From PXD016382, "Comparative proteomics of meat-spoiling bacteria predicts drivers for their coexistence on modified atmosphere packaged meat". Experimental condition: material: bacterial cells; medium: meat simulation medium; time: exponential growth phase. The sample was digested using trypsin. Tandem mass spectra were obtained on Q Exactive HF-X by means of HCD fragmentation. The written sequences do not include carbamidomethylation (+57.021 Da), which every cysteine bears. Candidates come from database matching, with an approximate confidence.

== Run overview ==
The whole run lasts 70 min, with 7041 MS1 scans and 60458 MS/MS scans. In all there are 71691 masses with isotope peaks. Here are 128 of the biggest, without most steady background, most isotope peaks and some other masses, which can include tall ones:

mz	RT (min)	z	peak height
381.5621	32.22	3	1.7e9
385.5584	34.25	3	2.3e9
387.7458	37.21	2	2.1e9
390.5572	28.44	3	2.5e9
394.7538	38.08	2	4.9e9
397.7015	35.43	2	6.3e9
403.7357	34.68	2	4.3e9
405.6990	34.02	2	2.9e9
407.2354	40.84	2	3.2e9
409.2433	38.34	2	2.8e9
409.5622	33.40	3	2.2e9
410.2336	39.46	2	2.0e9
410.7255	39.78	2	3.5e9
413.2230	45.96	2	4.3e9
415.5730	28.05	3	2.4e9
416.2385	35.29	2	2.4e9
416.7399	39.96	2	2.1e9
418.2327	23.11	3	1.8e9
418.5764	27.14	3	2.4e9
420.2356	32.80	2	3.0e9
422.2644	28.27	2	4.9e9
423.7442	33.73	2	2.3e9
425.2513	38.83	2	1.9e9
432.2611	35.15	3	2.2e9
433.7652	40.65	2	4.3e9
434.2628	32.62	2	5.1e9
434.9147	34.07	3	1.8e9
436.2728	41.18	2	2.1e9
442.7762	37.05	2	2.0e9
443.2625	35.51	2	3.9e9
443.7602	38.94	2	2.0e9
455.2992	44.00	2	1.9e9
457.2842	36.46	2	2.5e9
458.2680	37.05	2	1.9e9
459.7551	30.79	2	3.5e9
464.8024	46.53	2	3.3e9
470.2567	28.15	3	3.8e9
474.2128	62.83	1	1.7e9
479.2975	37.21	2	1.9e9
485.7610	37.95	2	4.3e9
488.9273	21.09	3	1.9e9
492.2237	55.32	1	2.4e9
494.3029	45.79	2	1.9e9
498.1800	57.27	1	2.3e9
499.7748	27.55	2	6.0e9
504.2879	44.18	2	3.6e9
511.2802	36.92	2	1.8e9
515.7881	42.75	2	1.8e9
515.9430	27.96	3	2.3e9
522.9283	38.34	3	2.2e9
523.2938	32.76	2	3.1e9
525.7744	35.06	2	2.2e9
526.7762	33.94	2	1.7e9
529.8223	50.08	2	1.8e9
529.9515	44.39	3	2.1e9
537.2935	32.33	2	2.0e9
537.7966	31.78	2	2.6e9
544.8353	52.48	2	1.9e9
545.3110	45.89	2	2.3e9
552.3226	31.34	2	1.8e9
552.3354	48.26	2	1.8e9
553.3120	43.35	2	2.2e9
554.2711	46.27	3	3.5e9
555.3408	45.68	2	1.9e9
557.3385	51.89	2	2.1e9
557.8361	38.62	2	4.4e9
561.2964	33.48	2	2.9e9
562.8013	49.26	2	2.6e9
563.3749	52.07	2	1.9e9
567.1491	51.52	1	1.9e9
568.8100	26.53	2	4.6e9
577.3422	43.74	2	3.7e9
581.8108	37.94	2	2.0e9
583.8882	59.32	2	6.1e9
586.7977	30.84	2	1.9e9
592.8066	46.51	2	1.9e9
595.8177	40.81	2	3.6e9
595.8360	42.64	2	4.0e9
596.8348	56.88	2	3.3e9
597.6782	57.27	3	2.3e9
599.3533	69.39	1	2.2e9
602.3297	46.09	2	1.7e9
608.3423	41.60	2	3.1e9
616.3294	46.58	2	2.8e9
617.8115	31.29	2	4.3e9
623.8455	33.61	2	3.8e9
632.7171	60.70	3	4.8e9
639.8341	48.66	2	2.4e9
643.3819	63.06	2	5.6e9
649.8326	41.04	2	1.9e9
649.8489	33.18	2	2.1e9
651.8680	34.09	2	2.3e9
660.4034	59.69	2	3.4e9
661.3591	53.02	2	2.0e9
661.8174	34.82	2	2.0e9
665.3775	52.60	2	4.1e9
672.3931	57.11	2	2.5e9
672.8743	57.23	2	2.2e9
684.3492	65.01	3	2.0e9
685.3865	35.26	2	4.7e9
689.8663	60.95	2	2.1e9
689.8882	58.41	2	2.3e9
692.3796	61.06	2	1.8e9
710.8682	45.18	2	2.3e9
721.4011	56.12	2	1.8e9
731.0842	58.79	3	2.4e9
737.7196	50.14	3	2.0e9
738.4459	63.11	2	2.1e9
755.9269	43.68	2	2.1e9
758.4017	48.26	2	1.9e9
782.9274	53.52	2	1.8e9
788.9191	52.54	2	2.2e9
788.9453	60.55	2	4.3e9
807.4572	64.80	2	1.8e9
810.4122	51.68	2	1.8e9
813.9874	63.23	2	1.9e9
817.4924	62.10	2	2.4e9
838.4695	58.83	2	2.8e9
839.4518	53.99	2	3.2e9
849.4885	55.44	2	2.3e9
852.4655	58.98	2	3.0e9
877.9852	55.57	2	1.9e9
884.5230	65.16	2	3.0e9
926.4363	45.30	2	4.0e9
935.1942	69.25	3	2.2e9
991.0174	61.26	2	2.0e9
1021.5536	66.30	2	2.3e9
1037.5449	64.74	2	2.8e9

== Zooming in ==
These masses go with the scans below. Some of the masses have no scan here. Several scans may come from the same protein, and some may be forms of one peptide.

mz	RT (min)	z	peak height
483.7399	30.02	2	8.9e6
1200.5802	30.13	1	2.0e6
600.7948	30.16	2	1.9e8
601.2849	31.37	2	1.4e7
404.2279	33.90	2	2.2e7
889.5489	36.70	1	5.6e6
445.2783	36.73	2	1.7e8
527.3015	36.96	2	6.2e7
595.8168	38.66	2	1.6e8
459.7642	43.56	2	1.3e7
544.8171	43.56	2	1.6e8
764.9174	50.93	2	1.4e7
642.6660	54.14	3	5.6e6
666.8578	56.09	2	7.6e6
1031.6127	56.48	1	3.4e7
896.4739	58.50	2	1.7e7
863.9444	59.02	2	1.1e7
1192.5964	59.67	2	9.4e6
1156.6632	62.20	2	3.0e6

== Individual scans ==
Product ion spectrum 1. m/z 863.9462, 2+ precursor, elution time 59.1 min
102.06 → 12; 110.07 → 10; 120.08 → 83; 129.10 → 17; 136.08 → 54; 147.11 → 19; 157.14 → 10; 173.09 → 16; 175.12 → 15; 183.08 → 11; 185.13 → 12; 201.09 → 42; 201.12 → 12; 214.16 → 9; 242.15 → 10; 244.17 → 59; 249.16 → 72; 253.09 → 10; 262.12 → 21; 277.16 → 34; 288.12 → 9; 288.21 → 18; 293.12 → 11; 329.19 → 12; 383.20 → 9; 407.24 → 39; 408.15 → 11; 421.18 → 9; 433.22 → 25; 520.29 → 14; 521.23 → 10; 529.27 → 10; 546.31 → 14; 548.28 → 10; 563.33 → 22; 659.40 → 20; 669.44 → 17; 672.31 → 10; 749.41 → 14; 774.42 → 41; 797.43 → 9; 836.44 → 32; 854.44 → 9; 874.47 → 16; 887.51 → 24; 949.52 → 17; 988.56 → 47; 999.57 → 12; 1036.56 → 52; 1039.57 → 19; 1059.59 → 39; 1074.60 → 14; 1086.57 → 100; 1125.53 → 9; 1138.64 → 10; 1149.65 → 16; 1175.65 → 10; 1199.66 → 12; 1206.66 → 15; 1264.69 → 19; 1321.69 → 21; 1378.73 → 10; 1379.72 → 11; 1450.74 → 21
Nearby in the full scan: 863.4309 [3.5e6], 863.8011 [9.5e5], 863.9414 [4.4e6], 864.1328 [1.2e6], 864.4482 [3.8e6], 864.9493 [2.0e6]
Top candidate: LYEDFATIDLLSNGR
Match confidence: confident, 99%
Fragment matches: 175.12 = y1; 433.22 = y4; 546.31 = y5; 659.40 = y6; 774.42 = y7; 887.51 = y8; 988.56 = y9; 1059.59 = y10; 1206.66 = y11; 1321.69 = y12; 1450.74 = y13; 277.16 = b2; 521.23 = b4; 249.16 = a2; 408.15 = internal YED; 102.06 = immonium E; 120.08 = immonium F; 136.08 = immonium Y
Likely interfering peptide: AESLQIPIWSEADLR (2+, m/z 864.47): 201.09 = b2; 288.12 = b3; 288.21 = y2; 529.27 = b5; 1086.57 = y9; 1199.66 = y10

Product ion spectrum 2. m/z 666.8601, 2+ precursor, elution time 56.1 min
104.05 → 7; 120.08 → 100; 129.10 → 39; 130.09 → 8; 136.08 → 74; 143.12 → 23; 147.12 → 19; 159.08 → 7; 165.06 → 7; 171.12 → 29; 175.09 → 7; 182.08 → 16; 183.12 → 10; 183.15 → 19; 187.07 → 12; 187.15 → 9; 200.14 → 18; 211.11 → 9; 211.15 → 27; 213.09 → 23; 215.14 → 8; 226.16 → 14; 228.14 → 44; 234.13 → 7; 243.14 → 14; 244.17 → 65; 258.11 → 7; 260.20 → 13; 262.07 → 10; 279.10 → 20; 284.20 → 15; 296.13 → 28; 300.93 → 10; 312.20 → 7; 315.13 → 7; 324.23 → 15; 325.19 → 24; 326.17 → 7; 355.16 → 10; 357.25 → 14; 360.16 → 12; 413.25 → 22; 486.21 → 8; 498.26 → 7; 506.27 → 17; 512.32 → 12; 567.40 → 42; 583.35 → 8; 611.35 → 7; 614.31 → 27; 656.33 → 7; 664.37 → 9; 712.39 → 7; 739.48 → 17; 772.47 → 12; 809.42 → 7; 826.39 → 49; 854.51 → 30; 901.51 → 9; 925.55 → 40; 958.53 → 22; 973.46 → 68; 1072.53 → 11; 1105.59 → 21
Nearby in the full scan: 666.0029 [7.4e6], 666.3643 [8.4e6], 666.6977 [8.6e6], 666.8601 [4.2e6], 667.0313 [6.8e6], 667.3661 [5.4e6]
Top candidate: AVIEVAENPLNY via the M+1 peak
Match confidence: confident, 98%
Fragment matches: 182.08 = y1; 296.13 = y2; 506.27 = y4; 171.12 = b2; 284.20 = b3; 413.25 = b4; 512.32 = b5; 583.35 = b6; 712.39 = b7; 279.10 = y2-17; 809.42 = b8-17; 143.12 = a2; 315.13 = internal AEN; 325.19 = internal NPL; 136.08 = immonium Y

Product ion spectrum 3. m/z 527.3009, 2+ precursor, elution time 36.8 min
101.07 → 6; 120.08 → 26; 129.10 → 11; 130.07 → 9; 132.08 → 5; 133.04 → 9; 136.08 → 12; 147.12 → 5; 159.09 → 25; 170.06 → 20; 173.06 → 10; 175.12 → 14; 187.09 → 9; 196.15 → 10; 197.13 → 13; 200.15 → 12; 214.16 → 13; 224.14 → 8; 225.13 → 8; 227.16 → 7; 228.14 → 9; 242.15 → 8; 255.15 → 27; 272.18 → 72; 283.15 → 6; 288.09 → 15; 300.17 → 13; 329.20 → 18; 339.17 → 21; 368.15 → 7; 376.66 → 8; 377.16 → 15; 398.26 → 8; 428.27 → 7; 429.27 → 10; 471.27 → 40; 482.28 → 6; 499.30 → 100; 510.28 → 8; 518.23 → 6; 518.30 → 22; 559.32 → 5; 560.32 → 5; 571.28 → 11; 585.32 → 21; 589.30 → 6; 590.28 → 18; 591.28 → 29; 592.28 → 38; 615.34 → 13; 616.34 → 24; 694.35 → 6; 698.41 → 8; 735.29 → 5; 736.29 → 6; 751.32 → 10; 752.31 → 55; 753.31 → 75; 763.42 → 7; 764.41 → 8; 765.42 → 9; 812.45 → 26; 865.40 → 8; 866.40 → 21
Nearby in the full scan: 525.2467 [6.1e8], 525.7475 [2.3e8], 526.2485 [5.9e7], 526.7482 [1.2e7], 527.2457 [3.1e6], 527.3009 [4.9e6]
Top candidate: QLNLNPAQR
Match confidence: confident, 99%
Fragment matches: 175.12 = y1; 471.27 = y4; 585.32 = y5; 698.41 = y6; 812.45 = y7; 242.15 = b2; 224.14 = b2-18; 225.13 = b2-17; 339.17 = b3-17; 101.07 = a1; 214.16 = a2

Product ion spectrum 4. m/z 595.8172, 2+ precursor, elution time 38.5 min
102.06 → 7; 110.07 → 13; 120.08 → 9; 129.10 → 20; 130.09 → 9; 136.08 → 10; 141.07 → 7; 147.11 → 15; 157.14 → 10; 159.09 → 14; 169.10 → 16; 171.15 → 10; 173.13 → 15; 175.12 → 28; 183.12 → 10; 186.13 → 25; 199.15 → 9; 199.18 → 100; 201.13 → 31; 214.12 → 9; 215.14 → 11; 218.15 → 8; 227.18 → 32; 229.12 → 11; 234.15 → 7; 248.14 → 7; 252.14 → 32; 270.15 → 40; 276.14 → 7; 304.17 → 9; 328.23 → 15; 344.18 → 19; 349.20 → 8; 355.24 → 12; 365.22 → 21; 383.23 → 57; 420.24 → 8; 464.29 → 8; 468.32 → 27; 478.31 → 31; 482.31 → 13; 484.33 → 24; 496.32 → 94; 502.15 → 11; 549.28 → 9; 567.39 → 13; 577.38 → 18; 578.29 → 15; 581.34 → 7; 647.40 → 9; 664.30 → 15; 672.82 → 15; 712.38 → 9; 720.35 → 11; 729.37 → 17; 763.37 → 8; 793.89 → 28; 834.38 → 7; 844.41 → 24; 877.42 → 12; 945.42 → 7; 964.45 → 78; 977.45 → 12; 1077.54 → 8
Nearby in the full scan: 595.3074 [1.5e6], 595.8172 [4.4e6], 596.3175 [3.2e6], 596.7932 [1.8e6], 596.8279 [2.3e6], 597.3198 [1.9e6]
Top candidate: IISNVDEAMAK
Match confidence: confident, 99%
Fragment matches: 147.11 = y1; 218.15 = y2; 349.20 = y3; 420.24 = y4; 549.28 = y5; 664.30 = y6; 763.37 = y7; 877.42 = y8; 964.45 = y9; 1077.54 = y10; 227.18 = b2; 129.10 = y1-18; 130.09 = y1-17; 201.13 = y2-17; 199.18 = a2; 102.06 = immonium E

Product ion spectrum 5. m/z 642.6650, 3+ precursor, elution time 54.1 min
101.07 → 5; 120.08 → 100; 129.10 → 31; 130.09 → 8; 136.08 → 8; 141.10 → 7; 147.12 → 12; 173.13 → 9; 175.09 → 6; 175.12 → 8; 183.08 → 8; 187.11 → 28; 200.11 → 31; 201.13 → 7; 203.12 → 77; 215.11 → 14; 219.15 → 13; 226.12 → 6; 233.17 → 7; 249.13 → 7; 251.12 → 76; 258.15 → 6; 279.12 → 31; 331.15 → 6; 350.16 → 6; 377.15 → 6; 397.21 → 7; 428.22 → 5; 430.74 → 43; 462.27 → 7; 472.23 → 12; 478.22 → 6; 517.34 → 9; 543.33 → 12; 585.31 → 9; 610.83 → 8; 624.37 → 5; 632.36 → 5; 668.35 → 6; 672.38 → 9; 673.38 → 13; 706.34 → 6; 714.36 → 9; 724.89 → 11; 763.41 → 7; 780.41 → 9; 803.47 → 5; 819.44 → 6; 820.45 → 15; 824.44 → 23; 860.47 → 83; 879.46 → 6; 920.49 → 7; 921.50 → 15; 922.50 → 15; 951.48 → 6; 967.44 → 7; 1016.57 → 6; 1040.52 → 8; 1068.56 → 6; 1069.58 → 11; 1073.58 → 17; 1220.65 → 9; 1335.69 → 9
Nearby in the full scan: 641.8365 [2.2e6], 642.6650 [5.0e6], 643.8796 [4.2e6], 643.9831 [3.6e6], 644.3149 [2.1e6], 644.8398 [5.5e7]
Top candidate: FMAQIDFGGVPMDKIEK
Match confidence: confident, 99%
Fragment matches: 147.12 = y1; 517.34 = y4; 632.36 = y5; 763.41 = y6; 860.47 = y7; 430.74 = y7(2+); 1016.57 = y9; 1073.58 = y10; 1220.65 = y11; 610.83 = y11(2+); 1335.69 = y12; 668.35 = y12(2+); 724.89 = y13(2+); 824.44 = y15(2+); 279.12 = b2; 350.16 = b3; 478.22 = b4; 706.34 = b6; 967.44 = b9; 129.10 = y1-18; 130.09 = y1-17; 258.15 = y2-18; 780.41 = y14-17(2+); 251.12 = a2; 200.11 = internal AQ; 331.15 = internal MAQ; 377.15 = internal DFGG; 428.22 = internal AQID; 472.23 = internal PMDK; 585.31 = internal PMDKI; 714.36 = internal PMDKIE; 101.07 = immonium Q; 120.08 = immonium F

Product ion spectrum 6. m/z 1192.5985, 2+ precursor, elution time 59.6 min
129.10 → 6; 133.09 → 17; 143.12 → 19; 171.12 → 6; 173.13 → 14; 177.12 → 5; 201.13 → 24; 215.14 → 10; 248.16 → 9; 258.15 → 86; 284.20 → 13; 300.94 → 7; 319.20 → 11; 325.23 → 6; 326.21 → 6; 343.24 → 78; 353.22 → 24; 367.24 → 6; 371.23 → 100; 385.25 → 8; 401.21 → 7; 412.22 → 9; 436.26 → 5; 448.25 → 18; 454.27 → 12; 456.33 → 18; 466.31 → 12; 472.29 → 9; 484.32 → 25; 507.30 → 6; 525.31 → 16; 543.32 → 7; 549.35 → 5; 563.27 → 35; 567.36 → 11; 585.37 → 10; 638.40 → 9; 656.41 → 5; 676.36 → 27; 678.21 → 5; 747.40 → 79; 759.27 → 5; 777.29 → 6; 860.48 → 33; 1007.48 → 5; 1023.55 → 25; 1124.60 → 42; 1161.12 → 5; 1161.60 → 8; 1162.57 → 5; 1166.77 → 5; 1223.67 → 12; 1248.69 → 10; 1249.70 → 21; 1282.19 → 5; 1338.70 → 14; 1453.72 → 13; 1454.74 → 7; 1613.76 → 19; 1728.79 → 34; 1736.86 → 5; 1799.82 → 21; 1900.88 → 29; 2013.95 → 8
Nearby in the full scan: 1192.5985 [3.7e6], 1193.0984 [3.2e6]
Top candidate: SLGIITADCDDVTYIALDEATK
Match confidence: confident, 99%
Fragment matches: 248.16 = y2; 319.20 = y3; 448.25 = y4; 563.27 = y5; 676.36 = y6; 747.40 = y7; 860.48 = y8; 1023.55 = y9; 1124.60 = y10; 1223.67 = y11; 1338.70 = y12; 1453.72 = y13; 1613.76 = y14; 1728.79 = y15; 1799.82 = y16; 1900.88 = y17; 2013.95 = y18; 1007.48 = y18(2+); 201.13 = b2; 258.15 = b3; 371.23 = b4; 484.32 = b5; 585.37 = b6; 656.41 = b7; 129.10 = y1-18; 353.22 = b4-18; 466.31 = b5-18; 567.36 = b6-18; 638.40 = b7-18; 173.13 = a2; 343.24 = a4; 456.33 = a5; 143.12 = internal LG-28; 171.12 = internal LG; 215.14 = internal IT; 284.20 = internal LGI; 385.25 = internal GIIT; 401.21 = internal ITAD

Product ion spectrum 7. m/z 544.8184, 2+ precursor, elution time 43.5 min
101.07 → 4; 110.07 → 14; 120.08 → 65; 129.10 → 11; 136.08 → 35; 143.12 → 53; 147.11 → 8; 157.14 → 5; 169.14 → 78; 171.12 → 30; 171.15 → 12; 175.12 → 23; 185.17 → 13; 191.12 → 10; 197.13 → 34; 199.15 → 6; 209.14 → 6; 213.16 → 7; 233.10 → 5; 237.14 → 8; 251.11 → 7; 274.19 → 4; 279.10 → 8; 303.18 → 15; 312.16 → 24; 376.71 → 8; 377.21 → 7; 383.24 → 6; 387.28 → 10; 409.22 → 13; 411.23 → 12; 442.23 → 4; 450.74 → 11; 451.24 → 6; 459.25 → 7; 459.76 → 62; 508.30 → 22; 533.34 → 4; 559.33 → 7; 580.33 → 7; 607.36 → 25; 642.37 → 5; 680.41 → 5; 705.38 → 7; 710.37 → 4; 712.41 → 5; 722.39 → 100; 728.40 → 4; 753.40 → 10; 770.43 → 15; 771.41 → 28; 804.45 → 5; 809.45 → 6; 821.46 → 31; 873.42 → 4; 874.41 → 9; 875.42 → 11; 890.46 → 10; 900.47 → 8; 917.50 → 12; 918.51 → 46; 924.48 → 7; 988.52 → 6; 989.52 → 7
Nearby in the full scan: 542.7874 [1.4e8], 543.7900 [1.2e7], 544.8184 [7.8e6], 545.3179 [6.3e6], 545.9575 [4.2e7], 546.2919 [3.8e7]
Top candidate: AVPVDVVYAR
Match confidence: confident, 99%
Fragment matches: 175.12 = y1; 409.22 = y3; 508.30 = y4; 607.36 = y5; 722.39 = y6; 821.46 = y7; 918.51 = y8; 459.76 = y8(2+); 171.12 = b2; 680.41 = b7; 143.12 = a2; 169.14 = internal VP-28; 171.15 = internal VV-28; 197.13 = internal VP; 199.15 = internal VV; 312.16 = internal PVD; 411.23 = internal VPVD; 136.08 = immonium Y

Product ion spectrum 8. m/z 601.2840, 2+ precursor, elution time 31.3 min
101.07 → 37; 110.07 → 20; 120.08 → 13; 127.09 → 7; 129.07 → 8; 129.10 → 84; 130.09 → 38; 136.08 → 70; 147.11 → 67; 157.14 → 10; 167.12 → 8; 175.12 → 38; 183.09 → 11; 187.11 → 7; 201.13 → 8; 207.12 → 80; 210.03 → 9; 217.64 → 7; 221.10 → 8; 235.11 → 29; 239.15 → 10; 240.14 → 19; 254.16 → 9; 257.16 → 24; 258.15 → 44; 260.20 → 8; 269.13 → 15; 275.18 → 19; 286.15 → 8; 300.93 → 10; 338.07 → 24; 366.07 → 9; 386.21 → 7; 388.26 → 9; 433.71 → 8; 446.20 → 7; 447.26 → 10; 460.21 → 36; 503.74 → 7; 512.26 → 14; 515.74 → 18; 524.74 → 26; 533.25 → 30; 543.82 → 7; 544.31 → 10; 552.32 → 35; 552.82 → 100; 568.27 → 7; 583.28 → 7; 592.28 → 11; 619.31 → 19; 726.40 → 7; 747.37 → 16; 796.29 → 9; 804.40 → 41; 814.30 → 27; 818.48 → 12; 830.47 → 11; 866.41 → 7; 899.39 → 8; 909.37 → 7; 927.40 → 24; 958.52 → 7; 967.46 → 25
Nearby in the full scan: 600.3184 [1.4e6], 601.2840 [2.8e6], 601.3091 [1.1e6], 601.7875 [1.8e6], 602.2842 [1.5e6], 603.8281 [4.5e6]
Top candidate: SFYGGAGN(deam)ATQK
Match confidence: possible, 45%
Other contenders: SFYGGAGN(deam)AQTK (unlikely, 30%)
Fragment matches for the leading candidate: 147.11 = y1; 275.18 = y2; 447.26 = y4; 619.31 = y6; 747.37 = y8; 804.40 = y9; 967.46 = y10; 235.11 = b2; 927.40 = b10; 129.10 = y1-18; 130.09 = y1-17; 257.16 = y2-18; 258.15 = y2-17; 207.12 = a2; 592.28 = prec-18(2+); 101.07 = immonium Q; 120.08 = immonium F; 136.08 = immonium Y

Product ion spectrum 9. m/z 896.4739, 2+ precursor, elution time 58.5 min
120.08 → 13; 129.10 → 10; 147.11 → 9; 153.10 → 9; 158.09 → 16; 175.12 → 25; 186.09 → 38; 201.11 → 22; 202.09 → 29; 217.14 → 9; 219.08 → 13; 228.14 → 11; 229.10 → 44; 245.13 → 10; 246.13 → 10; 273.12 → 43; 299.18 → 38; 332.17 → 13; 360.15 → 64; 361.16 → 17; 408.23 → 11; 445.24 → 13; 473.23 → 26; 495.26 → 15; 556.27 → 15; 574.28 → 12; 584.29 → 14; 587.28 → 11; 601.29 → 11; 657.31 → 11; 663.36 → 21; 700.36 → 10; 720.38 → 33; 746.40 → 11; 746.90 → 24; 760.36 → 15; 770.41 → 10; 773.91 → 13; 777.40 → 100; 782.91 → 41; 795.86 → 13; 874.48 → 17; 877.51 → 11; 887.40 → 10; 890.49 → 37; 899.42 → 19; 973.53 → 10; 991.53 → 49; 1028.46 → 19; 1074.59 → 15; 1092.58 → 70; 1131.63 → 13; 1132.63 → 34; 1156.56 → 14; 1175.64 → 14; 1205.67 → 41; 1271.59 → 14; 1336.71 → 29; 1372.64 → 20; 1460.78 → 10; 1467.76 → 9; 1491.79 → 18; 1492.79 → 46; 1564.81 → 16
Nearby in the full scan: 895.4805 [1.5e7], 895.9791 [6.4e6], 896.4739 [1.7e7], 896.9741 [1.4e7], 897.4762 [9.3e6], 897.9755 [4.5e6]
Top candidate: AGVPMMLTTLGGPASNFK
Match confidence: confident, 99%
Fragment matches: 147.11 = y1; 408.23 = y3; 495.26 = y4; 663.36 = y6; 720.38 = y7; 777.40 = y8; 890.49 = y9; 991.53 = y10; 1092.58 = y11; 1205.67 = y12; 1336.71 = y13; 1467.76 = y14; 1564.81 = y15; 782.91 = y15(2+); 228.14 = b3; 587.28 = b6; 700.36 = b7; 129.10 = y1-18; 973.53 = y10-18; 773.91 = y15-18(2+); 273.12 = internal ASN; 473.23 = internal PMML; 574.28 = internal PMMLT; 120.08 = immonium F
Likely interfering peptide: M(ox)ALGDLTTVTEDLQIR (2+, m/z 896.47): 175.12 = y1; 219.08 = b2; 332.17 = b3; 874.48 = y7; 1074.59 = y9; 1175.64 = y10; 1460.78 = y13

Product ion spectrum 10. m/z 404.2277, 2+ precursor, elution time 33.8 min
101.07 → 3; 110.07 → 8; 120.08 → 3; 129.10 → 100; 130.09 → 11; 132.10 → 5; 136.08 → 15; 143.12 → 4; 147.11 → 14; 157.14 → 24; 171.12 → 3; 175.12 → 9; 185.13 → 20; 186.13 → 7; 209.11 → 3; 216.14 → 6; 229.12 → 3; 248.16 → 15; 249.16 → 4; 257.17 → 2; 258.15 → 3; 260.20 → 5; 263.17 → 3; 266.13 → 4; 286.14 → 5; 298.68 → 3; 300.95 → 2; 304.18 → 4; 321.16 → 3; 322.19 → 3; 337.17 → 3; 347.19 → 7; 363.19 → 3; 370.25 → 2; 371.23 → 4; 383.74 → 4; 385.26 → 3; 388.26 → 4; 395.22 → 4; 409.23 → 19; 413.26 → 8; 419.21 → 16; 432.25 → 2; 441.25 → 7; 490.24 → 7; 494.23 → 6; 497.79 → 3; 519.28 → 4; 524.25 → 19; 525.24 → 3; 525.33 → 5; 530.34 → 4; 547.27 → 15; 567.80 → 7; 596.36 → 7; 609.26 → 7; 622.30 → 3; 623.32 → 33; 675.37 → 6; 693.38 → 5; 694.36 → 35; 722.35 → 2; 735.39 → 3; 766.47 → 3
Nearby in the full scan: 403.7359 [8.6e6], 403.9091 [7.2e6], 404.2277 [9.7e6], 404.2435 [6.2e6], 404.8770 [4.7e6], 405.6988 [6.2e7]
Top candidate: IAVDAYR
Match confidence: likely, 75%
Other contenders: LAVDYAR (unlikely, 5%)
Fragment matches for the leading candidate: 175.12 = y1; 409.23 = y3; 524.25 = y4; 623.32 = y5; 694.36 = y6; 185.13 = b2; 321.16 = y2-17; 157.14 = a2; 395.22 = prec-18(2+); 286.14 = internal AVD; 136.08 = immonium Y

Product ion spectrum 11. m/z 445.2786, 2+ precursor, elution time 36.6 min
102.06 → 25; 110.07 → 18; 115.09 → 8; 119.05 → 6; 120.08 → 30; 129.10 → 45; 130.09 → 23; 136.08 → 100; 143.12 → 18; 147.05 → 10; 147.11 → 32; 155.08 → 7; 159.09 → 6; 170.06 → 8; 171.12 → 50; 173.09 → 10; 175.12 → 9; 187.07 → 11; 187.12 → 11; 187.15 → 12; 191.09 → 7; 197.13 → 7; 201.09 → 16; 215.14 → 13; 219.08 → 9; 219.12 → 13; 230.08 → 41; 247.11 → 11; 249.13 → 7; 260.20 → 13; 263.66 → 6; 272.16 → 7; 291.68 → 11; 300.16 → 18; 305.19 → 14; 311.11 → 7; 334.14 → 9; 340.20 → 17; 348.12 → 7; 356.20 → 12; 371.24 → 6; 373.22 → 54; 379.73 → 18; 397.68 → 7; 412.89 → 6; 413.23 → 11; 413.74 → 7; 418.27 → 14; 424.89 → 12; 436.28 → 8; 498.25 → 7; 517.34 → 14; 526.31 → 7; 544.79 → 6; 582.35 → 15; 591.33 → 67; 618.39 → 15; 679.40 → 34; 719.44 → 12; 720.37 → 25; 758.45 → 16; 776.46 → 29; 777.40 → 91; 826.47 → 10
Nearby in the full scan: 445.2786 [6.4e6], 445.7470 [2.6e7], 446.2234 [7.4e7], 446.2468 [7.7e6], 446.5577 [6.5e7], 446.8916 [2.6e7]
Top candidate: LGTTVLSAK
Match confidence: confident, 99%
Fragment matches: 147.11 = y1; 305.19 = y3; 418.27 = y4; 517.34 = y5; 618.39 = y6; 719.44 = y7; 776.46 = y8; 171.12 = b2; 272.16 = b3; 129.10 = y1-18; 130.09 = y1-17; 758.45 = y8-18; 379.73 = y8-18(2+); 143.12 = a2; 436.28 = prec-18(2+); 371.24 = internal VLSA

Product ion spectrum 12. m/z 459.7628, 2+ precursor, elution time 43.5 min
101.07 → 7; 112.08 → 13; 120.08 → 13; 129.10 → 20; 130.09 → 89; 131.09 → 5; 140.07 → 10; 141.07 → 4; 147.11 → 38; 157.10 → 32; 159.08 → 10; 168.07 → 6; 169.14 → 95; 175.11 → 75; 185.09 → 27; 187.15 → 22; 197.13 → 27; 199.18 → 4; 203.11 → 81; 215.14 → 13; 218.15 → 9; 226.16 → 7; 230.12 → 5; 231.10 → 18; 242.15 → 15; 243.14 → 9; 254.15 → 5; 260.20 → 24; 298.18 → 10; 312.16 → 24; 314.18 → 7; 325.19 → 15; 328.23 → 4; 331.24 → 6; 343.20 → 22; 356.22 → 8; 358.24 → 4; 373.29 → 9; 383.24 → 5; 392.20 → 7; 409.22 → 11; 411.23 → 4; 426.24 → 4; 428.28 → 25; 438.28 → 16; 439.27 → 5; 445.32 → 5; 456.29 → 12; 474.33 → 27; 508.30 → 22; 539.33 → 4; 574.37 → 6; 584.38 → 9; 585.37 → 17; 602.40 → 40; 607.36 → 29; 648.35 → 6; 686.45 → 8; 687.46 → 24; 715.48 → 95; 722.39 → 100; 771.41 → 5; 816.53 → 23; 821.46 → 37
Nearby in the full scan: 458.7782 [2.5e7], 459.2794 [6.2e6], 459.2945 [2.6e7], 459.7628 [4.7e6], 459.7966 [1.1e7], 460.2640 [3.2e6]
Against scan 7, the neutral mass is about 170.11 Da lighter. The two peak together, so the shorter may have broken off the longer in the ion source. Shared peaks include scan 7's y3, y4, y5, y6 and y7.
Top candidate: PVDVVYAR
Match confidence: confident, 99%
Fragment matches: 409.22 = y3; 508.30 = y4; 607.36 = y5; 722.39 = y6; 821.46 = y7; 197.13 = b2; 312.16 = b3; 411.23 = b4; 392.20 = y3-17; 169.14 = a2; 383.24 = a4; 314.18 = internal VDV

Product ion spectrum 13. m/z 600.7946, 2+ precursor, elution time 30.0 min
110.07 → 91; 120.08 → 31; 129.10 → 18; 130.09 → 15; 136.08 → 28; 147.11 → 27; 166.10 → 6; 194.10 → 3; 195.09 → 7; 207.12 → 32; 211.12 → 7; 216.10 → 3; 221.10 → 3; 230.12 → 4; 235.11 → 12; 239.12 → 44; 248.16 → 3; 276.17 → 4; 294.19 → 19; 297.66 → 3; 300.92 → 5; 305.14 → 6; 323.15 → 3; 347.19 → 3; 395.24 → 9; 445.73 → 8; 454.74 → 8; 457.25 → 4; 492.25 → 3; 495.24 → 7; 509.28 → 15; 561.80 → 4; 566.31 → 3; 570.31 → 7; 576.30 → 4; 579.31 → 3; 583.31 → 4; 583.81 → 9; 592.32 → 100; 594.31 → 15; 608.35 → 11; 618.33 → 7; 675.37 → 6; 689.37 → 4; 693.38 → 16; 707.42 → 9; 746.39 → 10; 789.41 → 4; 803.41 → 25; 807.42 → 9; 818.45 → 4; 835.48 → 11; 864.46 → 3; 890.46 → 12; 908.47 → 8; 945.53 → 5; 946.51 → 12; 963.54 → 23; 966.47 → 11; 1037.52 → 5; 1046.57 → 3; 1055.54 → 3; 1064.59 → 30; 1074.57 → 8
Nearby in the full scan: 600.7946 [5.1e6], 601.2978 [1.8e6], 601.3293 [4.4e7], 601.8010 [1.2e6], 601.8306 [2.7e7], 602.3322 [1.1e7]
Top candidate: SFYGGAGNAQTK
Match confidence: confident, 99%
Fragment matches: 147.11 = y1; 248.16 = y2; 618.33 = y6; 689.37 = y7; 746.39 = y8; 803.41 = y9; 966.47 = y10; 235.11 = b2; 129.10 = y1-18; 130.09 = y1-17; 207.12 = a2; 120.08 = immonium F; 136.08 = immonium Y
Likely interfering peptide: HTQQVVNTFK (2+, m/z 601.33): 239.12 = b2; 294.19 = y2; 395.24 = y3; 495.24 = b4; 509.28 = y4; 594.31 = b5; 608.35 = y5; 693.38 = b6; 707.42 = y6; 807.42 = b7; 835.48 = y7; 908.47 = b8; 963.54 = y8; 1055.54 = b9; 1064.59 = y9

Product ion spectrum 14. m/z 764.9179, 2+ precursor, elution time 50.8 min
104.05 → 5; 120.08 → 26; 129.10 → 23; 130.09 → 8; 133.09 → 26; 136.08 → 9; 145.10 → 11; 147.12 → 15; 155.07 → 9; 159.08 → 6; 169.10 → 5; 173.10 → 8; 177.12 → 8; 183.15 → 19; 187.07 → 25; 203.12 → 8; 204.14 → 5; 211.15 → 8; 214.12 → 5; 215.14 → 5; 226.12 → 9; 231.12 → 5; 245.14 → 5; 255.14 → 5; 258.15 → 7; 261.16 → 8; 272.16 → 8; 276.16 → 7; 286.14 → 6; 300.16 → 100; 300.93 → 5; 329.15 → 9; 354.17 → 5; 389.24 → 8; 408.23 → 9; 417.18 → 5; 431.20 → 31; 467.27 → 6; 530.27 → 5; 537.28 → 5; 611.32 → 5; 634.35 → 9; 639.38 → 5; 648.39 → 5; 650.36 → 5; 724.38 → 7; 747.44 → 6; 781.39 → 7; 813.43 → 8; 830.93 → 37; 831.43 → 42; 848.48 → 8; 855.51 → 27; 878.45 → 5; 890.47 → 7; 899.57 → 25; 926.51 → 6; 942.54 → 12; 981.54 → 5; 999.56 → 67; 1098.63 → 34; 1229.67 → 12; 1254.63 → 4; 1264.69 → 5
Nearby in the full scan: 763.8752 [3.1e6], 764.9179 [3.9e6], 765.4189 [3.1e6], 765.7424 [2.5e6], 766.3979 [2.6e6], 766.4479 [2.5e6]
Top candidate: DALMVGSPQQIIEK
Match confidence: confident, 99%
Fragment matches: 147.12 = y1; 276.16 = y2; 389.24 = y3; 855.51 = y7; 942.54 = y8; 999.56 = y9; 1098.63 = y10; 1229.67 = y11; 187.07 = b2; 300.16 = b3; 431.20 = b4; 530.27 = b5; 129.10 = y1-18; 130.09 = y1-17; 258.15 = y2-18; 981.54 = y9-18; 159.08 = a2; 272.16 = a3; 203.12 = internal MV-28; 226.12 = internal PQ; 231.12 = internal MV; 245.14 = internal LM; 467.27 = internal PQQI; 104.05 = immonium M

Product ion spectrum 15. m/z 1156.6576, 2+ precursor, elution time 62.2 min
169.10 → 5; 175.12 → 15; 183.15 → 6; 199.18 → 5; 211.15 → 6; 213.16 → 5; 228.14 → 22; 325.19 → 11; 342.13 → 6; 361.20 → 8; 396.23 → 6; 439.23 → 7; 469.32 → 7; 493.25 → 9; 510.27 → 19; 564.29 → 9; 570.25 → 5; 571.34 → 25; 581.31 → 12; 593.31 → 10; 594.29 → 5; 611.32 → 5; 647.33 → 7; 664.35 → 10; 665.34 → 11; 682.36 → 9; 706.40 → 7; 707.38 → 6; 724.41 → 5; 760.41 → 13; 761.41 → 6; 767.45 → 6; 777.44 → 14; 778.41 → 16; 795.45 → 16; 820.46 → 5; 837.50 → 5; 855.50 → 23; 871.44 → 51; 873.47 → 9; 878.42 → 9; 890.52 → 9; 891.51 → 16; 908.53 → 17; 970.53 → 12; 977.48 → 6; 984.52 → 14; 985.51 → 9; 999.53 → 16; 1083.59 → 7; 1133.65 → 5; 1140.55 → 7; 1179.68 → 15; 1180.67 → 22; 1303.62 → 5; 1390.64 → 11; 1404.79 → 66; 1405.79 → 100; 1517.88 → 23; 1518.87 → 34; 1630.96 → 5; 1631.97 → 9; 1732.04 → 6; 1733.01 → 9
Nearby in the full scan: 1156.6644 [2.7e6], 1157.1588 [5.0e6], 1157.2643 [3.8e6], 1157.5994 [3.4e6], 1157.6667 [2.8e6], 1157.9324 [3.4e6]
Top candidate: APLNNATILPQPLNGNLPIWR
Match confidence: probable, 90%
Fragment matches: 175.12 = y1; 361.20 = y2; 571.34 = y4; 855.50 = y7; 1179.68 = y10; 1404.79 = y12; 1517.88 = y13; 1630.96 = y14; 169.10 = b2; 396.23 = b4; 510.27 = b5; 581.31 = b6; 682.36 = b7; 795.45 = b8; 908.53 = b9; 1133.65 = b11; 493.25 = b5-17; 564.29 = b6-17; 664.35 = b7-18; 665.34 = b7-17; 777.44 = b8-18; 890.52 = b9-18; 891.51 = b9-17; 767.45 = a8; 183.15 = internal PL-28; 211.15 = internal PL; 228.14 = internal LN; 325.19 = internal PLN; 439.23 = internal PLNN; 611.32 = internal PLNNAT; 1405.79 = y12 M+1; 1631.97 = y14 M+1

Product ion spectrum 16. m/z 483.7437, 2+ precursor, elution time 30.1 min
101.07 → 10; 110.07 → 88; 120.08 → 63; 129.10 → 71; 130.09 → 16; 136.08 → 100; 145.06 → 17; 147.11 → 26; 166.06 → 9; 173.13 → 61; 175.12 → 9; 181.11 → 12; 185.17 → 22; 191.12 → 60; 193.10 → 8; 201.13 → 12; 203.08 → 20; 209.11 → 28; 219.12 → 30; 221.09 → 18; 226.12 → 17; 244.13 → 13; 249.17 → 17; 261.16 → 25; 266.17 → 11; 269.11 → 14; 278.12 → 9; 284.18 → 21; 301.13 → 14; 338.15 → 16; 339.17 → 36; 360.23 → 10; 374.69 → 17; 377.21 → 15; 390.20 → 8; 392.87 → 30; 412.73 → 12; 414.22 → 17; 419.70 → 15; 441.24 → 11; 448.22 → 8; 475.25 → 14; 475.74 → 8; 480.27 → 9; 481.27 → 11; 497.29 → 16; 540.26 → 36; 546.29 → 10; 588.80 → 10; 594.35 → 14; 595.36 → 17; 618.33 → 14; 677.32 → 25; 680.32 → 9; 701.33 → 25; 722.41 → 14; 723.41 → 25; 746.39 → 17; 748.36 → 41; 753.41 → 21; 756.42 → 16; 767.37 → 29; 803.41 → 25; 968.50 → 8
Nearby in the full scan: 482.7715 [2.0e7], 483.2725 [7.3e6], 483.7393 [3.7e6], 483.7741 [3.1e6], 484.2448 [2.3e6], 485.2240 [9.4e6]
Compared with scan 13, the neutral mass is about 234.10 Da lighter. Shared peaks include that scan's y1, y6, y8 and y9.
Top candidate: YGGAGNAQTK
Match confidence: likely, 80%
Fragment matches: 147.11 = y1; 618.33 = y6; 746.39 = y8; 803.41 = y9; 221.09 = b2; 278.12 = b3; 129.10 = y1-18; 130.09 = y1-17; 203.08 = b2-18; 193.10 = a2; 101.07 = immonium Q; 136.08 = immonium Y

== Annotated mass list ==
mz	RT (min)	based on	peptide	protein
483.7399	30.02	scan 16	YGGAGNAQTK (uncertain)	eutL, if the peptide is right
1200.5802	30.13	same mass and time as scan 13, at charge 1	SFYGGAGNAQTK	eutL
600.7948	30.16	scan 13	SFYGGAGNAQTK	eutL
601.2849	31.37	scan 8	SFYGGAGN(deam)ATQK (only a guess)	-
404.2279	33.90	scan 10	IAVDAYR (uncertain)	LLM class flavin-dependent oxidoreductase (A0A1D2LN80), if the peptide is right
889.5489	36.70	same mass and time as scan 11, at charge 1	LGTTVLSAK	eutL
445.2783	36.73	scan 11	LGTTVLSAK	eutL
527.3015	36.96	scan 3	QLNLNPAQR	eutL
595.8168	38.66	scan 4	IISNVDEAMAK	eutL
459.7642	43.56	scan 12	PVDVVYAR	eutL
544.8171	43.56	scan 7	AVPVDVVYAR	eutL
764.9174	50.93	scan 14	DALMVGSPQQIIEK	LLM class flavin-dependent oxidoreductase (A0A1D2LN80)
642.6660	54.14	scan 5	FMAQIDFGGVPMDKIEK	LLM class flavin-dependent oxidoreductase (A0A1D2LN80)
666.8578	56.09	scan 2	AVIEVAENPLNY via the M+1 peak	eutL
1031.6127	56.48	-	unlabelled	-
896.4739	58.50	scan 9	AGVPMMLTTLGGPASNFK	LLM class flavin-dependent oxidoreductase (A0A1D2LN80)
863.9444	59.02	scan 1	LYEDFATIDLLSNGR	LLM class flavin-dependent oxidoreductase (A0A1D2LN80)
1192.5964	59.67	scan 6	SLGIITADCDDVTYIALDEATK	eutL
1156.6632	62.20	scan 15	APLNNATILPQPLNGNLPIWR	LLM class flavin-dependent oxidoreductase (A0A1D2LN80)

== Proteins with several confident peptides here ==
- Scans 1, 5, 9, 14 and 15: 5 peptides of LLM class flavin-dependent oxidoreductase (CNY62_03525, A0A1D2LN80). These scans cover residues 102-116, 168-188, 203-220, 290-303 and 316-332 of its 351 residues. Scan 10 may belong here too.
- Scans 2, 3, 4, 6, 7, 11, 12 and 13: 8 peptides of Ethanolamine carboxysome structural protein, BMC family (eutL, A0A1D2L255). These scans cover residues 6-78 and 206-217 of its 217 residues. Scan 16 may belong here too.